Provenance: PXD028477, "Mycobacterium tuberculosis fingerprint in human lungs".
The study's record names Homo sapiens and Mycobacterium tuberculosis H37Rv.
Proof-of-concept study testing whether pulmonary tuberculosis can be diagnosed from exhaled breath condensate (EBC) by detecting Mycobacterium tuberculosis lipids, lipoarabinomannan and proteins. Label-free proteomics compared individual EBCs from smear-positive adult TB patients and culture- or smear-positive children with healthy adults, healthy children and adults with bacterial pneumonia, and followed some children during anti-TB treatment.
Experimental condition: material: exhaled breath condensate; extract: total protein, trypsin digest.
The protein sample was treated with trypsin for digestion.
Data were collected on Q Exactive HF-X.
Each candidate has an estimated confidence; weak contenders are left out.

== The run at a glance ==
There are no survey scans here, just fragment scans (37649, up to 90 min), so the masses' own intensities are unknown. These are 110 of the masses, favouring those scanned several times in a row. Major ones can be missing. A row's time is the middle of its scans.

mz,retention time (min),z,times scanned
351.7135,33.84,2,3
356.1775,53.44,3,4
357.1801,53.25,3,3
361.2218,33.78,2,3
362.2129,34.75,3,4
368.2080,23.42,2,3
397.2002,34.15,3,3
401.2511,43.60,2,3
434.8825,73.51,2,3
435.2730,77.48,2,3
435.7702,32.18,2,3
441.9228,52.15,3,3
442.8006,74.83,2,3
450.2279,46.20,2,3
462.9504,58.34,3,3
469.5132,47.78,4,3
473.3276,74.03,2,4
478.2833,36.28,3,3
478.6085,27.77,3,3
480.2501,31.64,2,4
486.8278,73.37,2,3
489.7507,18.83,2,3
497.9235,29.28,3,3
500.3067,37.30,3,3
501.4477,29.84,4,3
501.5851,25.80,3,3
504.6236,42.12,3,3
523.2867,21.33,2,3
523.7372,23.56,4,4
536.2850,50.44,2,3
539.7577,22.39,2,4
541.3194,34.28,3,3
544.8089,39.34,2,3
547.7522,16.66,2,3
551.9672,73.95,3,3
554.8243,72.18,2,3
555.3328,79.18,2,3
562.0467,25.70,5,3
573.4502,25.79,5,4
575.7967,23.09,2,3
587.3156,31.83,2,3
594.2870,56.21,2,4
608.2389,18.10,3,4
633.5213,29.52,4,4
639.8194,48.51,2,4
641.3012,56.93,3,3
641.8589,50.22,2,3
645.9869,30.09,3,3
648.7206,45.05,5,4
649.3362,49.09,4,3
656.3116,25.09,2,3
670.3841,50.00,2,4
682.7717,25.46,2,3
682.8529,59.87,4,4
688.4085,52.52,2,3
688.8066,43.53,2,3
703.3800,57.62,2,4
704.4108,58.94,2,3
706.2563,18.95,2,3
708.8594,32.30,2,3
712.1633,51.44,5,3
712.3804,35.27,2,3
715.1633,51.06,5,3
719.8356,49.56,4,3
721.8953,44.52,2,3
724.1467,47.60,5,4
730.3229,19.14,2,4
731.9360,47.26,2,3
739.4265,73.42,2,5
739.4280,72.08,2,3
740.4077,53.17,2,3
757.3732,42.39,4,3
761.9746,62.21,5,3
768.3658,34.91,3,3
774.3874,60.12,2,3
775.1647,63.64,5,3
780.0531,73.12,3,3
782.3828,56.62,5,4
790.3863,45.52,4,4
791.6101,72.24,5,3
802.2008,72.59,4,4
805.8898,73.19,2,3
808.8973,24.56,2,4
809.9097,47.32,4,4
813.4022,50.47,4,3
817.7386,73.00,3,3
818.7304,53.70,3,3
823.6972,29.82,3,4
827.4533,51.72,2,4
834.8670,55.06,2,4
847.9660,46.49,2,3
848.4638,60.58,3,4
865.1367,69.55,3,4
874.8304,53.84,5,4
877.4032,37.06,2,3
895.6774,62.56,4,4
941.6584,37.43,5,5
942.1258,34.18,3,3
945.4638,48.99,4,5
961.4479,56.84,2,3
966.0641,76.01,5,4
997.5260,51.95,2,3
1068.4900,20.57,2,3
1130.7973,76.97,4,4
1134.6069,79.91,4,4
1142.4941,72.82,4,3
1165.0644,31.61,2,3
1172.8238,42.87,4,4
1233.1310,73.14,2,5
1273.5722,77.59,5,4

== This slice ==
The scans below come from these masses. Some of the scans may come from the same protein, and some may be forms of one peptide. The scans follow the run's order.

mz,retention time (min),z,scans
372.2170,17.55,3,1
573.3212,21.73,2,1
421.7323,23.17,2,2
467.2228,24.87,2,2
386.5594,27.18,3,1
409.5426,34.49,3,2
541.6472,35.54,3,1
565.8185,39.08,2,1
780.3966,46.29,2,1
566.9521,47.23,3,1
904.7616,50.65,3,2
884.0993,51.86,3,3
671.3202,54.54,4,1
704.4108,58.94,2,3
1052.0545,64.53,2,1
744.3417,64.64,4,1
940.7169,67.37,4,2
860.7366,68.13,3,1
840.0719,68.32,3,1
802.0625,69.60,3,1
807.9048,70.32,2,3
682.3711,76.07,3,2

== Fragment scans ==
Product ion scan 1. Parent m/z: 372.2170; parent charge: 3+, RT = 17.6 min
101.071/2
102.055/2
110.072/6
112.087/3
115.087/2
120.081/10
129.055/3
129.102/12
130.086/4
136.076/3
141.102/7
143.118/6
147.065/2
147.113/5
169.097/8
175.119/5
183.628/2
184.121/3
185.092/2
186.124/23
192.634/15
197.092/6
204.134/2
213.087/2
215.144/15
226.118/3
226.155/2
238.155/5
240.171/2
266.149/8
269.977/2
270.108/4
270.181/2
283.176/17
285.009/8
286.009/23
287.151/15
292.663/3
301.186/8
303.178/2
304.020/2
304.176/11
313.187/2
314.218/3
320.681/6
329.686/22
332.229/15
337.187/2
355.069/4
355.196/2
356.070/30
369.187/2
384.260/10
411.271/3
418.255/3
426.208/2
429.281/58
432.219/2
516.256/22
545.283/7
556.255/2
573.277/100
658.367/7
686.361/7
Fragment ions: 147.113 is y1 +K, 332.229 is y2 +K[+57.0215], 429.281 is y3 +P, 215.144 is y3++, 304.176 is b2 +FR, 516.256 is b4 +PD, 573.277 is b5 +G, 686.361 is b6 +L, 129.102 is y1-H2O, 130.086 is y1-NH3, 314.218 is y2-H2O, 411.271 is y3-H2O, 287.151 is b2-NH3, 556.255 is b5-NH3, 545.283 is a5, 658.367 is a6, 185.092 is int. PD-CO, 213.087 is int. PD, 270.108 is int. PDG, 283.176 is int. PK[+57.0215], 369.187 is int. RPD, 426.208 is int. RPDG, 112.087 is immonium R-NH3, 120.081 is immonium F
Call: FRPDGLPK[+57.0215]K (0.75) / anything else (0.25)

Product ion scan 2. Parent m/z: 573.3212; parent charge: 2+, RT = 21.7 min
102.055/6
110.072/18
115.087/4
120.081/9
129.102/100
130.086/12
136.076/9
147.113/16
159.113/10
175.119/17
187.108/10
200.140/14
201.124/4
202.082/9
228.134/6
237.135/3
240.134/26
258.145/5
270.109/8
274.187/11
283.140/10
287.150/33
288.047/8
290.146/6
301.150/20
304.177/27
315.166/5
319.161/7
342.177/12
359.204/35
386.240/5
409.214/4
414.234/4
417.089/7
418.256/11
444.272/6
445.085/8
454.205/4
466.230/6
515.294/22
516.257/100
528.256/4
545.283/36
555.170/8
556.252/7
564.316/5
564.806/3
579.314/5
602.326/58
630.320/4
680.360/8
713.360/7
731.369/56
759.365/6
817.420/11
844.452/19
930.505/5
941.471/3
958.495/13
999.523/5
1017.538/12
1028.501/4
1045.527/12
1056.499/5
Fragment ions: 147.113 is y1 +K, 319.161 is y3 +GD, 466.230 is y4 +F, 579.314 is y5 +L, 680.360 is y6 +T, 817.420 is y7 +H, 409.214 is y7++, 930.505 is y8 +L, 1017.538 is y9 +S, 999.523 is b9, 129.102 is y1-H2O, 130.086 is y1-NH3, 301.150 is y3-H2O, 564.316 is p-H2O++, 564.806 is p-NH3++, 110.072 is immonium H, 120.081 is immonium F
Call: KSLHTLFGDK (0.99)

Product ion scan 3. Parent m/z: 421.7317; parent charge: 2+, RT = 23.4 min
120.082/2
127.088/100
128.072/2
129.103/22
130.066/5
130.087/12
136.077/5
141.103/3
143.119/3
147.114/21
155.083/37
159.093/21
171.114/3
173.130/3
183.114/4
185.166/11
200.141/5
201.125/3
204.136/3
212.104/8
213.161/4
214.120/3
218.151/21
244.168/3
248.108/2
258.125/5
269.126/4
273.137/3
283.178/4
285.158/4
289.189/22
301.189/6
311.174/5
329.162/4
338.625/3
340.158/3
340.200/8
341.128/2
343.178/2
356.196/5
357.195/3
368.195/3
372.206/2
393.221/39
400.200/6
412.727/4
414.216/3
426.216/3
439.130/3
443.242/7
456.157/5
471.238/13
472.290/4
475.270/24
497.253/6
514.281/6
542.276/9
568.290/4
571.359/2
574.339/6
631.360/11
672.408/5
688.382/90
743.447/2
Fragment ions: 147.114 is y1 +K, 218.151 is y2 +A, 289.189 is y3 +A, 475.270 is y4 +W, 574.339 is y5 +V, 631.360 is y6 +G, 688.382 is y7 +G, 393.221 is y8++ +P, 155.083 is b2 +GP, 212.104 is b3 +G, 269.126 is b4 +G, 368.195 is b5 +V, 129.103 is y1-H2O, 130.087 is y1-NH3, 200.141 is y2-H2O, 201.125 is y2-NH3, 127.088 is a2, 340.200 is a5, 412.727 is p-H2O++, 214.120 is int. GGV, 258.125 is int. WA, 311.174 is int. PGGV, 329.162 is int. WAA, 343.178 is int. GVW, 357.195 is int. VWA, 400.200 is int. GGVW, 414.216 is int. GVWA, 497.253 is int. PGGVW, 568.290 is int. PGGVWA, 159.093 is immonium W
Call: GPGGVWAAK (0.99)

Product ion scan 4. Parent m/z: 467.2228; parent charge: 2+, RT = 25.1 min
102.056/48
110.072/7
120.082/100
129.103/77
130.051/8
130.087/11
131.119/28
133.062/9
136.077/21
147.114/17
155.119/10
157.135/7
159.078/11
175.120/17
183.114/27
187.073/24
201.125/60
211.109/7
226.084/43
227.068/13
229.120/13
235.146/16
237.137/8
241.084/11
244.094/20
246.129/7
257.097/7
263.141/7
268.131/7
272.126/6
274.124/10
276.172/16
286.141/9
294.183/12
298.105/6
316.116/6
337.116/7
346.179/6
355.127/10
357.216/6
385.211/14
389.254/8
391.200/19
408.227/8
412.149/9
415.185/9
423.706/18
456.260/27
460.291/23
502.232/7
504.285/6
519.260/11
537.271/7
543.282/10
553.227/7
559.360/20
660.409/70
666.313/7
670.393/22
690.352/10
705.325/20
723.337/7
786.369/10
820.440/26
Fragment ions: 147.114 is y1 +K, 294.183 is y2 +F, 408.227 is y3 +N, 537.271 is y4 +E, 666.313 is y5 +E, 723.337 is y6 +G, 211.109 is b2 +D[-18.0106]L, 268.131 is b3 +G, 129.103 is y1-H2O, 130.087 is y1-NH3, 276.172 is y2-H2O, 391.200 is y3-NH3, 519.260 is y4-H2O, 705.325 is y6-H2O, 183.114 is a2, 298.105 is int. GEE-H2O, 316.116 is int. GEE, 102.056 is immonium E, 120.082 is immonium F
Call: D[-18.0106]LGEENFK (0.45) / DLGEE[-18.0106]NFK (0.25) / DLGE[-18.0106]ENFK (0.15) / anything else (0.15)

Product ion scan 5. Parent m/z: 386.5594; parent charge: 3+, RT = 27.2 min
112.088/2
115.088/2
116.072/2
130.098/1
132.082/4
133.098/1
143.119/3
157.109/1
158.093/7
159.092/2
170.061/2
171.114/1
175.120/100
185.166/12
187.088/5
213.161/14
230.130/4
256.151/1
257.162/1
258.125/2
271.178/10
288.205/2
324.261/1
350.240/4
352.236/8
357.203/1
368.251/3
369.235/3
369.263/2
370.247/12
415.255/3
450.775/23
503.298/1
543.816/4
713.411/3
Fragment ions: 175.120 is y1 +R, 503.298 is y4 +LSQ, 415.255 is y7++ +VAR, 450.775 is y8++ +A, 543.816 is y9++ +W, 258.125 is b2 +AW, 157.109 is y1-H2O, 158.093 is y1-NH3, 713.411 is y6-NH3, 230.130 is a2, 143.119 is int. AV-CO, 171.114 is int. AV, 112.088 is immonium R-NH3, 159.092 is immonium W
Call: AWAVARLSQR (0.98)

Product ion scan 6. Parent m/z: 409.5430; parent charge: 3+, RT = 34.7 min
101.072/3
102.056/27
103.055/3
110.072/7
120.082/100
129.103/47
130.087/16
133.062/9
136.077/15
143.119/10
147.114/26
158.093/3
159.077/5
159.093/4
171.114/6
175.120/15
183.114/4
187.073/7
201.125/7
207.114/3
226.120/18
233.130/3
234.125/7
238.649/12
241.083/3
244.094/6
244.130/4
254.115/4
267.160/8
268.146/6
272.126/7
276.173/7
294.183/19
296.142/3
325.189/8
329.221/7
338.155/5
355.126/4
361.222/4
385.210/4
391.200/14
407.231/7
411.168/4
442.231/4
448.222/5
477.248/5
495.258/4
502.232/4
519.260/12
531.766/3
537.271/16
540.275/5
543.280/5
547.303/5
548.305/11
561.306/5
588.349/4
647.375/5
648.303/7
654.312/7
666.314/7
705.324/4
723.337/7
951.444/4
Fragment ions: 147.114 is y1 +K, 294.183 is y2 +F, 537.271 is y4 +EN, 666.314 is y5 +E, 723.337 is y6 +G, 951.444 is y8 +DL, 540.275 is y9++ +K, 276.173 is b2 +FK, 391.200 is b3 +D, 561.306 is b5 +LG, 129.103 is y1-H2O, 130.087 is y1-NH3, 519.260 is y4-H2O, 648.303 is y5-H2O, 705.324 is y6-H2O, 531.766 is y9-NH3++, 244.130 is b4-NH3++, 143.119 is int. LG-CO, 159.077 is int. GE-CO, 171.114 is int. LG, 187.073 is int. GE, 244.094 is int. EN, 102.056 is immonium E, 120.082 is immonium F
Call: FKDLGEENFK (0.99)

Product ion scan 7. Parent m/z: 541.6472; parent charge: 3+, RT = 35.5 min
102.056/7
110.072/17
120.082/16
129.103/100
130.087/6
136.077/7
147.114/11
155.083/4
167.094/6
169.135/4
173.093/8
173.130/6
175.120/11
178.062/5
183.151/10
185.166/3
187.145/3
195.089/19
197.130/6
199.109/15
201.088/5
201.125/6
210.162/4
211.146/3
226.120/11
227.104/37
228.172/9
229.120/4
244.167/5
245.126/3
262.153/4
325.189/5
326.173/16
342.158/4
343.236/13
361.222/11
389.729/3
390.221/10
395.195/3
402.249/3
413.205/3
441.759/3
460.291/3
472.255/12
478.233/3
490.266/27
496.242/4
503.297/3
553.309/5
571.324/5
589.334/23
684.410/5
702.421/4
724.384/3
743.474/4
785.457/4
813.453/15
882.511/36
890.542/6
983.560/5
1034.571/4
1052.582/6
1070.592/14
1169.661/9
Fragment ions: 175.120 is y1 +R, 262.153 is y2 +S, 361.222 is y3 +V, 490.266 is y4 +E, 589.334 is y5 +V, 702.421 is y6 +L, 228.172 is b2 +KV, 245.126 is y2-NH3, 472.255 is y4-H2O, 571.324 is y5-H2O, 684.410 is y6-H2O, 785.457 is y7-H2O, 882.511 is y8-H2O, 441.759 is y8-H2O++, 983.560 is y9-H2O, 1070.592 is y10-H2O, 1169.661 is y11-H2O, 210.162 is b2-H2O, 211.146 is b2-NH3, 395.195 is int. PQ[-17.0265]VS, 496.242 is int. PQ[-17.0265]VST, 102.056 is immonium E
Call: KVPQ[-17.0265]VSTPTLVEVSR (0.70) / anything else (0.30)

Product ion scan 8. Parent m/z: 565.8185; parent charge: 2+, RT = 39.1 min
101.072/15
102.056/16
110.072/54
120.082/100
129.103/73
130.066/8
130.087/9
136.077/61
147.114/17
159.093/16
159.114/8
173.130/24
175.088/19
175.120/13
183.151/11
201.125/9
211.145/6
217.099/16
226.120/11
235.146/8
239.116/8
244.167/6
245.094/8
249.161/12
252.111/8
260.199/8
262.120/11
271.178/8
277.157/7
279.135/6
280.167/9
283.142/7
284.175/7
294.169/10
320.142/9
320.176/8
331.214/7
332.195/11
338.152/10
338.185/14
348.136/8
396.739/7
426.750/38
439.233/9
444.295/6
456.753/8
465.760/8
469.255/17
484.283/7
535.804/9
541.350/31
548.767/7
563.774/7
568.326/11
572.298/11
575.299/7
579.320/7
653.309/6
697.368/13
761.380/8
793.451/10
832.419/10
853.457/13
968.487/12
Fragment ions: 260.199 is y2 +KL, 579.320 is y5 +FGD, 793.451 is y7 +TL, 465.760 is y8++ +H, 201.125 is b2 +SL, 338.185 is b3 +H, 439.233 is b4 +T, 456.753 is y8-H2O++, 320.176 is b3-H2O, 173.130 is a2, 110.072 is immonium H, 120.082 is immonium F
Call: SLHTLFGDKL (0.60) / anything else (0.40)

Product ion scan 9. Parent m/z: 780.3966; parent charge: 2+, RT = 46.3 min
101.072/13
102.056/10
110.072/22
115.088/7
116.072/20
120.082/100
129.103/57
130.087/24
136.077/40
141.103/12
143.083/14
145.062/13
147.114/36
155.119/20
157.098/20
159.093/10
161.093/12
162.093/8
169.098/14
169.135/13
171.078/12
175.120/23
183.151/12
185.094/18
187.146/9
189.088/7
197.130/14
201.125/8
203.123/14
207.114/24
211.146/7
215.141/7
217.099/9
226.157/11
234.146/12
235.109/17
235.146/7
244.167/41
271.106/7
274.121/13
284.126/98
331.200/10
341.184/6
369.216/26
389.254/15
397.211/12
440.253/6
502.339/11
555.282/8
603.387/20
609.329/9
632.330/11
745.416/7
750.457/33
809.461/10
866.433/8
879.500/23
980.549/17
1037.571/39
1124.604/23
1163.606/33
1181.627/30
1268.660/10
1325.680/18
Fragment ions: 147.114 is y1 +K, 234.146 is y2 +S, 609.329 is y5 +FVE, 866.433 is y8 +AAD, 1163.606 is y11 +PSL, 169.098 is b2 +PA, 284.126 is b3 +D, 397.211 is b4 +L, 129.103 is y1-H2O, 130.087 is y1-NH3, 141.103 is a2, 369.216 is a4, 440.253 is int. PSLAA, 555.282 is int. PSLAAD, 102.056 is immonium E, 120.082 is immonium F
Call: PADLPSLAADFVESK (0.99)

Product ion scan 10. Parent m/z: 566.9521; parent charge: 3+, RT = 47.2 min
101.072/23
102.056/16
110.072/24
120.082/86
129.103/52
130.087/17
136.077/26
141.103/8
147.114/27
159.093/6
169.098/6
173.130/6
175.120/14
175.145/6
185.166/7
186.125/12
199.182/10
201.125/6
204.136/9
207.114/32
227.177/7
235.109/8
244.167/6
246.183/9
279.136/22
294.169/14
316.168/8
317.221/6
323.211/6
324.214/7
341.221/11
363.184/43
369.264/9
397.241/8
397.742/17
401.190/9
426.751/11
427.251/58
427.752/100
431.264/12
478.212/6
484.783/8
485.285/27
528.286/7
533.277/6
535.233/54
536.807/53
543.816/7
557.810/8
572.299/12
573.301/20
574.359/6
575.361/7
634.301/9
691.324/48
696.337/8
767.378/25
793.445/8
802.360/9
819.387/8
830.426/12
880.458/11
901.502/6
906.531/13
Fragment ions: 175.120 is y1 +R, 363.184 is y3 +MG, 478.212 is y4 +D, 535.233 is y5 +G, 634.301 is y6 +V, 691.324 is y7 +G, 819.387 is y8 +Q, 235.109 is b2 +SF, 696.337 is b5 +FK[+57.0215]E, 767.378 is b6 +A, 880.458 is b7 +L, 533.277 is b9++ +QG, 802.360 is y8-NH3, 401.190 is y8-H2O++, 207.114 is a2, 101.072 is immonium Q, 102.056 is immonium E, 120.082 is immonium F
Call: SFFK[+57.0215]EALQGVGDMGR (0.65) / SFFKE[+57.0215]ALQGVGDMGR (0.05) / anything else (0.30)

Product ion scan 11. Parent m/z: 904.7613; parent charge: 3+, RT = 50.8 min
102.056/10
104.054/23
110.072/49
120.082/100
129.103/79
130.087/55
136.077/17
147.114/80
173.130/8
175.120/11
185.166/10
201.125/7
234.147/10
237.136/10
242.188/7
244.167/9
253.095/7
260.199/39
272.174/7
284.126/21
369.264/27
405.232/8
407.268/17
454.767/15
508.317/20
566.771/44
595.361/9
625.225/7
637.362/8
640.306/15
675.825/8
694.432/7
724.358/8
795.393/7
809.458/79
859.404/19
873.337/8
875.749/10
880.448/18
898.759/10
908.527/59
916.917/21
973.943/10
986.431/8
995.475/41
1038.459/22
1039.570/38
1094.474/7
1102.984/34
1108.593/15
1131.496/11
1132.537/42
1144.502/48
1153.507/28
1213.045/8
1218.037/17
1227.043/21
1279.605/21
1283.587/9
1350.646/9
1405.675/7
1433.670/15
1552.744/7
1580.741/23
Fragment ions: 147.114 is y1 +K, 260.199 is y2 +L, 407.268 is y3 +F, 508.317 is y4 +T, 637.362 is y5 +E, 880.448 is y7 +NE, 995.475 is y8 +D, 1132.537 is y9 +H, 566.771 is y9++, 1279.605 is y10 +F, 640.306 is y10++, 1350.646 is y11 +A, 675.825 is y11++, 369.264 is b3 +LVR, 595.361 is b5 +PE, 694.432 is b6 +V, 809.458 is b7 +D, 405.232 is b7++, 908.527 is b8 +V, 454.767 is b8++, 1039.570 is b9 +M, 1433.670 is b12 +C[+119.0041]TA, 1580.741 is b13 +F, 859.404 is b14++ +H, 916.917 is b15++ +D, 973.943 is b16++ +N, 1038.459 is b17++ +E, 1102.984 is b18++ +E, 1153.507 is b19++ +T, 1227.043 is b20++ +F, 1283.587 is b21++ +L, 129.103 is y1-H2O, 130.087 is y1-NH3, 242.188 is y2-H2O, 1094.474 is b18-NH3++, 1144.502 is b19-H2O++, 1218.037 is b20-H2O++, 185.166 is a2, 1405.675 is a12, 1552.744 is a13, 898.759 is p-H2O+++, 253.095 is int. HD, 102.056 is immonium E, 104.054 is immonium M, 110.072 is immonium H, 120.082 is immonium F
Call: LVRPEVDVMC[+119.0041]TAFHDNEETFLK (0.90)

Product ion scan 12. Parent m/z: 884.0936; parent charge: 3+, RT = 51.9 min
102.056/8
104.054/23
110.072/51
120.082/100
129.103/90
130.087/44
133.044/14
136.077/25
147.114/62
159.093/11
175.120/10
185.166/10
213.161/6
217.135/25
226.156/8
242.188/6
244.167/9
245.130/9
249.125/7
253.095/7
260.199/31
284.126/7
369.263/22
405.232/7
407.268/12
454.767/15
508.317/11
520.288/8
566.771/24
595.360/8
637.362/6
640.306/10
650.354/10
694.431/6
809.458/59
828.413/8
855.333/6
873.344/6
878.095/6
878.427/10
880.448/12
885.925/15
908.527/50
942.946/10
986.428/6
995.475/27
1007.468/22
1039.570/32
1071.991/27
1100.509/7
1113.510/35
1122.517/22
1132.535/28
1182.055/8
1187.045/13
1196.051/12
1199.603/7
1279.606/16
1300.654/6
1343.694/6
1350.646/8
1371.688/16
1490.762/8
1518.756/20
Compared with scan 11, the neutral mass is about 62.00 Da lighter. Recurring here: scan 11's y5, y7, y8, y9, y9++, y10, y10++ and y11. Moved by the same mass, divided by the ion's charge: that scan's b12 to 1371.688, b13 to 1518.756, b14++ to 828.413, b15++ to 885.925, b16++ to 942.946.
Fragment ions: 147.114 is y1 +K, 260.199 is y2 +L, 407.268 is y3 +F, 508.317 is y4 +T, 637.362 is y5 +E, 880.448 is y7 +NE, 995.475 is y8 +D, 1132.535 is y9 +H, 566.771 is y9++, 1279.606 is y10 +F, 640.306 is y10++, 1350.646 is y11 +A, 213.161 is b2 +LV, 369.263 is b3 +R, 595.360 is b5 +PE, 694.431 is b6 +V, 809.458 is b7 +D, 405.232 is b7++, 908.527 is b8 +V, 454.767 is b8++, 1039.570 is b9 +M, 520.288 is b9++, 1199.603 is b10 +C[+57.0215], 1300.654 is b11 +T, 1371.688 is b12 +A, 1518.756 is b13 +F, 828.413 is b14++ +H, 885.925 is b15++ +D, 942.946 is b16++ +N, 1007.468 is b17++ +E, 1071.991 is b18++ +E, 1122.517 is b19++ +T, 1196.051 is b20++ +F, 129.103 is y1-H2O, 130.087 is y1-NH3, 242.188 is y2-H2O, 1113.510 is b19-H2O++, 1187.045 is b20-H2O++, 185.166 is a2, 1343.694 is a12, 1490.762 is a13, 878.095 is p-H2O+++, 878.427 is p-NH3+++, 249.125 is int. TF, 253.095 is int. HD, 102.056 is immonium E, 104.054 is immonium M, 110.072 is immonium H, 120.082 is immonium F, 133.044 is immonium C(cam)
Call: LVRPEVDVMC[+57.0215]TAFHDNEETFLK (0.99)

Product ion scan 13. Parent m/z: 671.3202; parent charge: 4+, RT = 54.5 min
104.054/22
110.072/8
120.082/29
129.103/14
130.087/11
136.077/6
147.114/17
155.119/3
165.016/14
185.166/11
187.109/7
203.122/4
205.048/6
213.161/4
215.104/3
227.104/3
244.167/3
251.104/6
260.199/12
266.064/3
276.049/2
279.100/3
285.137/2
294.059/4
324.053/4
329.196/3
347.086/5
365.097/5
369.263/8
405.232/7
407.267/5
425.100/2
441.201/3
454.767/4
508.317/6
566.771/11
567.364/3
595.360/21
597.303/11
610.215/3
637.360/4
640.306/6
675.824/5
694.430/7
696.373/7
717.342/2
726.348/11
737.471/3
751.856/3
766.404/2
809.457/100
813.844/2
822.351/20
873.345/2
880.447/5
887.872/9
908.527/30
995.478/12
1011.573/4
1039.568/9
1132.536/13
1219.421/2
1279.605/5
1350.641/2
Fragment ions: no ion series assigned
Call: no peptide assigned

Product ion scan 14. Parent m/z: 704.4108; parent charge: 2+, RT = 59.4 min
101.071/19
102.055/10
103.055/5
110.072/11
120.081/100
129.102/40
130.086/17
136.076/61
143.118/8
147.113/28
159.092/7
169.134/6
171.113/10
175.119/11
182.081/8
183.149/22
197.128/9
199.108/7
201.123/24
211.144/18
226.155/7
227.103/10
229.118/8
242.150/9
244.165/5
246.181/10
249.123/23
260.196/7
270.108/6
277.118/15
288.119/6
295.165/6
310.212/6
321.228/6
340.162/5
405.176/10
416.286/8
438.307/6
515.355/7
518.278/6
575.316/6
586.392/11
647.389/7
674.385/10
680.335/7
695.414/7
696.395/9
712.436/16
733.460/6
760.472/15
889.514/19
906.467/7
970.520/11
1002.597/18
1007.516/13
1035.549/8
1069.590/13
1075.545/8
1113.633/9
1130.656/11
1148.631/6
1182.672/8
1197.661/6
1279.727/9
Fragment ions: 147.113 is y1 +K, 260.196 is y2 +I, 712.436 is y6, 970.520 is y8 +EE, 1069.590 is y9 +V, 1182.672 is y10 +L, 1279.727 is y11 +P, 226.155 is b2 +KP, 438.307 is b4 +LV, 696.395 is b6 +EE, 1035.549 is b9 +PQN, 518.278 is b9++, 1148.631 is b10 +L, 129.102 is y1-H2O, 130.086 is y1-NH3, 321.228 is b3-H2O, 695.414 is p-H2O++, 101.071 is immonium Q, 102.055 is immonium E
Call: KPLVEEPQNLIK (0.99)

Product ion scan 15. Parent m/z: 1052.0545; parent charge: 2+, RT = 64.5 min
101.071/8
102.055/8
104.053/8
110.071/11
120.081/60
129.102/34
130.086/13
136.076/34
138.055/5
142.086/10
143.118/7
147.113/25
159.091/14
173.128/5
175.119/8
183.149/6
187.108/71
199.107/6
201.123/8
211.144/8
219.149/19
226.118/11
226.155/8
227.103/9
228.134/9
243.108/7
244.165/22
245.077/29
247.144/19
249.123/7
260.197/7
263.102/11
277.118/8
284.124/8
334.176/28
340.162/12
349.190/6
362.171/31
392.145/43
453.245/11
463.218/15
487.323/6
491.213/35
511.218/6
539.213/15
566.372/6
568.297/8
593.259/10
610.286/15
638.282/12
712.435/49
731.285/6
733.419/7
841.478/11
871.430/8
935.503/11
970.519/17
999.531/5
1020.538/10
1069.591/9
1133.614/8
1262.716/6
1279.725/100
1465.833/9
Against scan 14, this peptide measures about 695.29 Da heavier. The peaks in common include scan 14's y1, y2, y6, y8, y9 and y11.
Fragment ions: 147.113 is y1 +K, 260.197 is y2 +I, 487.323 is y4 +NL, 712.435 is y6 +PQ, 841.478 is y7 +E, 970.519 is y8 +E, 1069.591 is y9 +V, 1279.725 is y11 +PL, 1465.833 is y12 +K[+58.0055], 733.419 is y12++, 247.144 is b2 +VF, 362.171 is b3 +D, 491.213 is b4 +E, 638.282 is b5 +F, 129.102 is y1-H2O, 130.086 is y1-NH3, 219.149 is a2, 334.176 is a3, 463.218 is a4, 610.286 is a5, 183.149 is int. PL-CO, 199.107 is int. EP-CO, 211.144 is int. PL, 226.118 is int. PQ, 227.103 is int. EP, 228.134 is int. NL, 243.108 is int. QN, 245.077 is int. DE, 249.123 is int. EF-CO, 263.102 is int. FD, 277.118 is int. EF, 340.162 is int. PQN, 392.145 is int. FDE, 453.245 is int. PQNL, 539.213 is int. FDEF, 568.297 is int. PLVEE, 101.071 is immonium Q, 102.055 is immonium E, 120.081 is immonium F
Call: VFDEFK[+58.0055]PLVEEPQNLIK (0.75) / anything else (0.25)

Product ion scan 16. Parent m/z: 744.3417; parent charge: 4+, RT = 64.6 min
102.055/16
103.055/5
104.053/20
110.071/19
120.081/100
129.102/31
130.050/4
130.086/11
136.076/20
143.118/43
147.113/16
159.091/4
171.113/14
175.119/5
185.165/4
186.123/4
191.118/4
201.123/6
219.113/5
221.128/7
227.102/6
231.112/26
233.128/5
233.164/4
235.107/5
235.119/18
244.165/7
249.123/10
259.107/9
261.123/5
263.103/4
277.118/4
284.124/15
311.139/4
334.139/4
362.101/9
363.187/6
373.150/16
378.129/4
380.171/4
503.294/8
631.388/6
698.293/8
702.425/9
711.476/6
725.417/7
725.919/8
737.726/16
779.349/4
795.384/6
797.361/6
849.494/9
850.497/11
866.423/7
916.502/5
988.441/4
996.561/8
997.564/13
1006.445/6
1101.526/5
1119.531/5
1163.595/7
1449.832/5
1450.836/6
Against scan 9, this peptide measures about 1414.56 Da heavier. Recurring here: that scan's y1, y8 and y11.
Fragment ions: 147.113 is y1 +K, 363.187 is y3 +ES, 795.384 is y7, 866.423 is y8 +A, 1163.595 is y11 +PSL, 698.293 is b6, 797.361 is b7 +V, 129.102 is y1-H2O, 130.086 is y1-NH3, 779.349 is b7-H2O, 284.124 is int. PAD, 334.139 is int. ADF, 102.055 is immonium E, 104.053 is immonium M, 110.071 is immonium H, 120.081 is immonium F
Call: SHC[+57.0215]IAEVENDEMPADLPSLAADFVESK (0.90)

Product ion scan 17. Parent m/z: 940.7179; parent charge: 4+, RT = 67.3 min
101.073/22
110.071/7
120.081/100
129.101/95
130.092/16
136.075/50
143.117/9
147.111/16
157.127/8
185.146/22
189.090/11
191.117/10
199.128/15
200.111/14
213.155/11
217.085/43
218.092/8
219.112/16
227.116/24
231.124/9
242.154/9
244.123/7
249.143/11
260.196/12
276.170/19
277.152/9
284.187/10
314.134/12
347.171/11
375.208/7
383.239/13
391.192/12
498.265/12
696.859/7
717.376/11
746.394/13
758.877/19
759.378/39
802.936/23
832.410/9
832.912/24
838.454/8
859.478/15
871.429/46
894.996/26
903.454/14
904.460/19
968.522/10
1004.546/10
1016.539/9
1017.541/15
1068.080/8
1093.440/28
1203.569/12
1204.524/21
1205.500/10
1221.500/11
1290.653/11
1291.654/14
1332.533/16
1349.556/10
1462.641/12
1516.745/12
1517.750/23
Against scan 6, this peptide measures about 2533.24 Da heavier. The peaks in common include scan 6's b2, b3 and y1.
Fragment ions: 147.111 is y1 +K, 383.239 is y3 +HV, 498.265 is y4 +D, 871.429 is y7 +PFE, 1093.440 is y8 +C[+119.0041], 1221.500 is y9 +Q, 1349.556 is y10 +Q, 1462.641 is y11 +L, 276.170 is b2 +FK, 391.192 is b3 +D, 696.859 is b12++, 746.394 is b13++ +V, 802.936 is b14++ +L, 859.478 is b15++ +I, 894.996 is b16++ +A, 968.522 is b17++ +F, 1068.080 is b19++ +AQ, 129.101 is y1-H2O, 1332.533 is y10-NH3, 347.171 is int. FAQ, 110.071 is immonium H, 120.081 is immonium F, 136.075 is immonium Y
Call: FKDLGEENFKALVLIAFAQYLQQC[+119.0041]PFEDHVK (0.90)

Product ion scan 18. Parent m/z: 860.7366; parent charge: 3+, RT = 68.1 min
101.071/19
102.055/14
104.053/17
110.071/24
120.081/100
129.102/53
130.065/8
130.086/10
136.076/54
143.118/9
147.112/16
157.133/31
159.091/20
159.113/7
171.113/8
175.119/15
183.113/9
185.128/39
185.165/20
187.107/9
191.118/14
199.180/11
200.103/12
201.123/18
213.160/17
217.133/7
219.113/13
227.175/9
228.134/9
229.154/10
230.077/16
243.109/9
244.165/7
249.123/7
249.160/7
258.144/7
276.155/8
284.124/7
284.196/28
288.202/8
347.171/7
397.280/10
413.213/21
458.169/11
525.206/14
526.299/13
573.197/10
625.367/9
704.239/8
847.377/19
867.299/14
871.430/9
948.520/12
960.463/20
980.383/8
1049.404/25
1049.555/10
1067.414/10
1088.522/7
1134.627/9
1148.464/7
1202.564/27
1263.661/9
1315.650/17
Fragment ions: 147.112 is y1 +K, 276.155 is y2 +E, 413.213 is y3 +H, 526.299 is y4 +L, 625.367 is y5 +V, 847.377 is y6 +C[+119.0041], 960.463 is y7 +L, 1088.522 is y8 +Q, 1202.564 is y9 +N, 1315.650 is y10 +L, 704.239 is b6, 867.299 is b7 +Y, 980.383 is b8 +L, 1067.414 is b9 +S, 129.102 is y1-H2O, 130.086 is y1-NH3, 258.144 is y2-H2O, 1049.404 is b9-H2O, 1148.464 is b10-H2O, 458.169 is int. PC[+57.0215]AE, 573.197 is int. PC[+57.0215]AED, 101.071 is immonium Q, 102.055 is immonium E, 104.053 is immonium M, 110.071 is immonium H, 136.076 is immonium Y
Call: MPC[+57.0215]AEDYLSVVLNQLC[+119.0041]VLHEK (0.90)

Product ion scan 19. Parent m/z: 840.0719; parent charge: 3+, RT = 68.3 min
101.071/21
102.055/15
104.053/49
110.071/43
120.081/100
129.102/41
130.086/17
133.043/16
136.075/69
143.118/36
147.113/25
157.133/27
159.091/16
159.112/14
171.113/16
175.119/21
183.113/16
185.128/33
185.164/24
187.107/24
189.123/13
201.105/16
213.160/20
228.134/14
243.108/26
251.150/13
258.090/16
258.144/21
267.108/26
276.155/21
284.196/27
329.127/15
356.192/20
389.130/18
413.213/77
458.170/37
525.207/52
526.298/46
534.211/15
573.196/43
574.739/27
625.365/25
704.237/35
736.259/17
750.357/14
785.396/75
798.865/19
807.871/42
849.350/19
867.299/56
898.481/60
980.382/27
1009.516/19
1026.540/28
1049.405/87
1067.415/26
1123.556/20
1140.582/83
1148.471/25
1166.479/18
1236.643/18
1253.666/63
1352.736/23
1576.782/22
Compared with scan 18, the neutral mass is about 61.99 Da lighter. Recurring here: that scan's b7, b8, b9, y1, y2, y3, y4 and y5. Shifted by that mass: scan 18's y6 to 785.396, y7 to 898.481, y8 to 1026.540, y9 to 1140.582, y10 to 1253.666.
Fragment ions: 147.113 is y1 +K, 276.155 is y2 +E, 413.213 is y3 +H, 526.298 is y4 +L, 625.365 is y5 +V, 785.396 is y6 +C[+57.0215], 898.481 is y7 +L, 1026.540 is y8 +Q, 1140.582 is y9 +N, 1253.666 is y10 +L, 1352.736 is y11 +V, 389.130 is b3 +MPC[+57.0215], 704.237 is b6 +AED, 867.299 is b7 +Y, 980.382 is b8 +L, 1067.415 is b9 +S, 1166.479 is b10 +V, 129.102 is y1-H2O, 130.086 is y1-NH3, 258.144 is y2-H2O, 1009.516 is y8-NH3, 1123.556 is y9-NH3, 1236.643 is y10-NH3, 1049.405 is b9-H2O, 1148.471 is b10-H2O, 201.105 is a2, 159.112 is int. SV-CO, 185.164 is int. VL-CO, 187.107 is int. SV, 213.160 is int. VL, 228.134 is int. LN, 243.108 is int. NQ, 251.150 is int. LH, 258.090 is int. PC[+57.0215], 267.108 is int. HE, 329.127 is int. PC[+57.0215]A, 356.192 is int. LNQ, 458.170 is int. PC[+57.0215]AE, 573.196 is int. PC[+57.0215]AED, 736.259 is int. PC[+57.0215]AEDY, 101.071 is immonium Q, 102.055 is immonium E, 104.053 is immonium M, 110.071 is immonium H, 133.043 is immonium C(cam), 136.075 is immonium Y
Call: MPC[+57.0215]AEDYLSVVLNQLC[+57.0215]VLHEK (0.90) / PMC[+57.0215]AEDYLSVVLNQLC[+57.0215]VLHEK (0.05)

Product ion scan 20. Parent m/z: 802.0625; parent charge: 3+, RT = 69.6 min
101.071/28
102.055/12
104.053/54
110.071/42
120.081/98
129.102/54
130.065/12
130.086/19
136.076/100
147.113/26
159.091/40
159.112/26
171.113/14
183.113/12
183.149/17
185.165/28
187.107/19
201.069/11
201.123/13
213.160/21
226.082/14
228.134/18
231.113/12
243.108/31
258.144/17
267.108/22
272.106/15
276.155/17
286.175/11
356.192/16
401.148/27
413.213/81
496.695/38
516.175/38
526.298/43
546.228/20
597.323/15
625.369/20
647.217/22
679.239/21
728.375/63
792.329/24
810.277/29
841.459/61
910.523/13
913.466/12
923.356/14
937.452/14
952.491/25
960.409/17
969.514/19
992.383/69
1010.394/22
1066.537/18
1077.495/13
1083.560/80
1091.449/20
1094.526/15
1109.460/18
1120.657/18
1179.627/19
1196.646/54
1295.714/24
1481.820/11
Compared with scan 19, this peptide measures about 114.03 Da lighter. Shared peaks include scan 19's y1, y2, y3, y4 and y5.
Fragment ions: 147.113 is y1 +K, 276.155 is y2 +E, 413.213 is y3 +H, 526.298 is y4 +L, 625.369 is y5 +V, 728.375 is y6 +C, 841.459 is y7 +L, 969.514 is y8 +Q, 1083.560 is y9 +N, 1196.646 is y10 +L, 1295.714 is y11 +V, 1481.820 is y13 +SV, 647.217 is b6, 810.277 is b7 +Y, 923.356 is b8 +L, 1010.394 is b9 +S, 1109.460 is b10 +V, 129.102 is y1-H2O, 130.086 is y1-NH3, 258.144 is y2-H2O, 952.491 is y8-NH3, 1066.537 is y9-NH3, 1179.627 is y10-NH3, 992.383 is b9-H2O, 1091.449 is b10-H2O, 159.112 is int. SV-CO, 183.113 is int. LS-H2O, 185.165 is int. VL-CO, 187.107 is int. SV, 201.069 is int. PC, 201.123 is int. LS, 213.160 is int. VL, 228.134 is int. LN, 243.108 is int. NQ, 267.108 is int. HE, 272.106 is int. PCA, 286.175 is int. SVV, 356.192 is int. LNQ, 401.148 is int. PCAE, 516.175 is int. PCAED, 679.239 is int. PCAEDY, 101.071 is immonium Q, 102.055 is immonium E, 104.053 is immonium M, 110.071 is immonium H, 136.076 is immonium Y
Call: MPCAEDYLSVVLNQLCVLHEK (0.99)

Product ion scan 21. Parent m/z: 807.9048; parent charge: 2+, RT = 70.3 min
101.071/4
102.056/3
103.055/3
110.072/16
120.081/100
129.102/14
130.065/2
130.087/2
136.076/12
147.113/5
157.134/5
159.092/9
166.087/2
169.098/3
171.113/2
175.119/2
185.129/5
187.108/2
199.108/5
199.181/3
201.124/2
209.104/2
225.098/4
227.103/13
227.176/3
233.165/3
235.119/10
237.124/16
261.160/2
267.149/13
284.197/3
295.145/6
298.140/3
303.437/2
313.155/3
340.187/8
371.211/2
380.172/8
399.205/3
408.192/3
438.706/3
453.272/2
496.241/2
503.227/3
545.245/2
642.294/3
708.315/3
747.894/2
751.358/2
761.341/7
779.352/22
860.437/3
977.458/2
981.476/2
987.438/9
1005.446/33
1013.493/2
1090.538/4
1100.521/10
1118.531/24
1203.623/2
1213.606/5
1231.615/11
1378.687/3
Fragment ions: 237.124 is y2 +FA, 235.119 is b2 +HP, 708.315 is b5 +YFY, 779.352 is b6 +A, 438.706 is b7++ +P, 1005.446 is b8 +E, 503.227 is b8++, 1118.531 is b9 +L, 1231.615 is b10 +L, 1378.687 is b11 +F, 380.172 is b3-H2O, 761.341 is b6-H2O, 987.438 is b8-H2O, 1100.521 is b9-H2O, 1213.606 is b10-H2O, 751.358 is a6, 977.458 is a8, 1090.538 is a9, 1203.623 is a10, 169.098 is int. AP, 199.108 is int. PE-CO, 199.181 is int. LL-CO, 227.103 is int. PE, 227.176 is int. LL, 233.165 is int. LF-CO, 261.160 is int. LF, 267.149 is int. FF-CO, 295.145 is int. FF, 298.140 is int. APE, 340.187 is int. PEL, 408.192 is int. PYF, 453.272 is int. PELL, 642.294 is int. PYFYA, 102.056 is immonium E, 110.072 is immonium H, 120.081 is immonium F, 136.076 is immonium Y
Call: HPYFYAPELLFFA (0.99)

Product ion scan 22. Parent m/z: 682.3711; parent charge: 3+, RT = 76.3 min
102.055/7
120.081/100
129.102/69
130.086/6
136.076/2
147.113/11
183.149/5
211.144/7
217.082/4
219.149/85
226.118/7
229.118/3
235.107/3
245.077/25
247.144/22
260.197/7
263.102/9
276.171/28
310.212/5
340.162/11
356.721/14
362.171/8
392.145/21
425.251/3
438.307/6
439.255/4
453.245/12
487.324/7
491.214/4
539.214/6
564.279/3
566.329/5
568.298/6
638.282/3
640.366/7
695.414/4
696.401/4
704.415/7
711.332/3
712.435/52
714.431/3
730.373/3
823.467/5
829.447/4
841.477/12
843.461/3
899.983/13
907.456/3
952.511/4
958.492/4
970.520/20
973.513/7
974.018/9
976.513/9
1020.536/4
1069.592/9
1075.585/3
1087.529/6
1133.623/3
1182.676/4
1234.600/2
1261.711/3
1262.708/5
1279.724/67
Relative to scan 14, this peptide measures about 637.28 Da heavier. Shared peaks include that scan's y1, y2, y6, y8, y9, y10 and y11. Moved by the same mass: scan 14's b4 to 1075.585 (b9 here).
Fragment ions: 147.113 is y1 +K, 260.197 is y2 +I, 487.324 is y4 +NL, 712.435 is y6 +PQ, 356.721 is y6++, 841.477 is y7 +E, 970.520 is y8 +E, 1069.592 is y9 +V, 1182.676 is y10 +L, 1279.724 is y11 +P, 640.366 is y11++, 704.415 is y12++ +K, 899.983 is y15++ +DEF, 973.513 is y16++ +F, 247.144 is b2 +VF, 362.171 is b3 +D, 491.214 is b4 +E, 638.282 is b5 +F, 976.513 is b8 +KPL, 1075.585 is b9 +V, 129.102 is y1-H2O, 130.086 is y1-NH3, 695.414 is y6-NH3, 823.467 is y7-H2O, 952.511 is y8-H2O, 1261.711 is y11-H2O, 1262.708 is y11-NH3, 219.149 is a2, 183.149 is int. PL-CO, 211.144 is int. PL, 217.082 is int. DE-CO, 226.118 is int. PQ, 229.118 is int. VE, 235.107 is int. FD-CO, 245.077 is int. DE, 263.102 is int. FD, 276.171 is int. FK, 310.212 is int. PLV, 340.162 is int. PQN, 392.145 is int. FDE, 438.307 is int. KPLV, 439.255 is int. PLVE, 453.245 is int. PQNL, 539.214 is int. FDEF, 566.329 is int. PQNLI, 568.298 is int. PLVEE, 102.055 is immonium E, 120.081 is immonium F, 974.018 is y16++ iso1
Call: VFDEFKPLVEEPQNLIK (0.99)

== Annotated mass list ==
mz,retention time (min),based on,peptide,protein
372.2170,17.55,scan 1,FRPDGLPK[+57.0215]K (uncertain),"SAA4, if the peptide is right"
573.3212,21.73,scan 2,KSLHTLFGDK,ALB
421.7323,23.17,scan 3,GPGGVWAAK,SAA4
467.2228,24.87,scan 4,D[-18.0106]LGEENFK (site uncertain),ALB
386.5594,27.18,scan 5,AWAVARLSQR,ALB
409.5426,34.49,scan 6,FKDLGEENFK,ALB
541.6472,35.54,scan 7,KVPQ[-17.0265]VSTPTLVEVSR (uncertain),"ALB, if the peptide is right"
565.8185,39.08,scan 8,SLHTLFGDKL (uncertain),"ALB, if the peptide is right"
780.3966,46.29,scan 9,PADLPSLAADFVESK,ALB
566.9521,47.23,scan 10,SFFK[+57.0215]EALQGVGDMGR (uncertain),"SAA4, if the peptide is right"
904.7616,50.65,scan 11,LVRPEVDVMC[+119.0041]TAFHDNEETFLK,ALB
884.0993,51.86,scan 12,LVRPEVDVMC[+57.0215]TAFHDNEETFLK,ALB
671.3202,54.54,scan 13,unassigned,-
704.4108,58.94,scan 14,KPLVEEPQNLIK,ALB
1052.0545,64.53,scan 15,VFDEFK[+58.0055]PLVEEPQNLIK (uncertain),"ALB, if the peptide is right"
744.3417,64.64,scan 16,SHC[+57.0215]IAEVENDEMPADLPSLAADFVESK,ALB
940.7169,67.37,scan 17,FKDLGEENFKALVLIAFAQYLQQC[+119.0041]PFEDHVK,ALB
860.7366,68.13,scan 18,MPC[+57.0215]AEDYLSVVLNQLC[+119.0041]VLHEK,ALB
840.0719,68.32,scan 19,MPC[+57.0215]AEDYLSVVLNQLC[+57.0215]VLHEK,ALB
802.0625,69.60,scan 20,MPCAEDYLSVVLNQLCVLHEK,ALB
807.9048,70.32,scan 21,HPYFYAPELLFFA,ALB
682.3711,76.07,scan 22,VFDEFKPLVEEPQNLIK,ALB

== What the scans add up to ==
- Scans 2, 4, 5, 6, 9, 11, 12, 14, 16, 17, 18, 19, 20, 21 and 22: 12 peptides of Albumin (ALB, P02768). These scans cover residues 35-65, 88-97, 139-160, 170-182, 237-246, 311-337, 397-413 and 470-490 of its 609 residues. Scans 7, 8 and 15 may belong here too.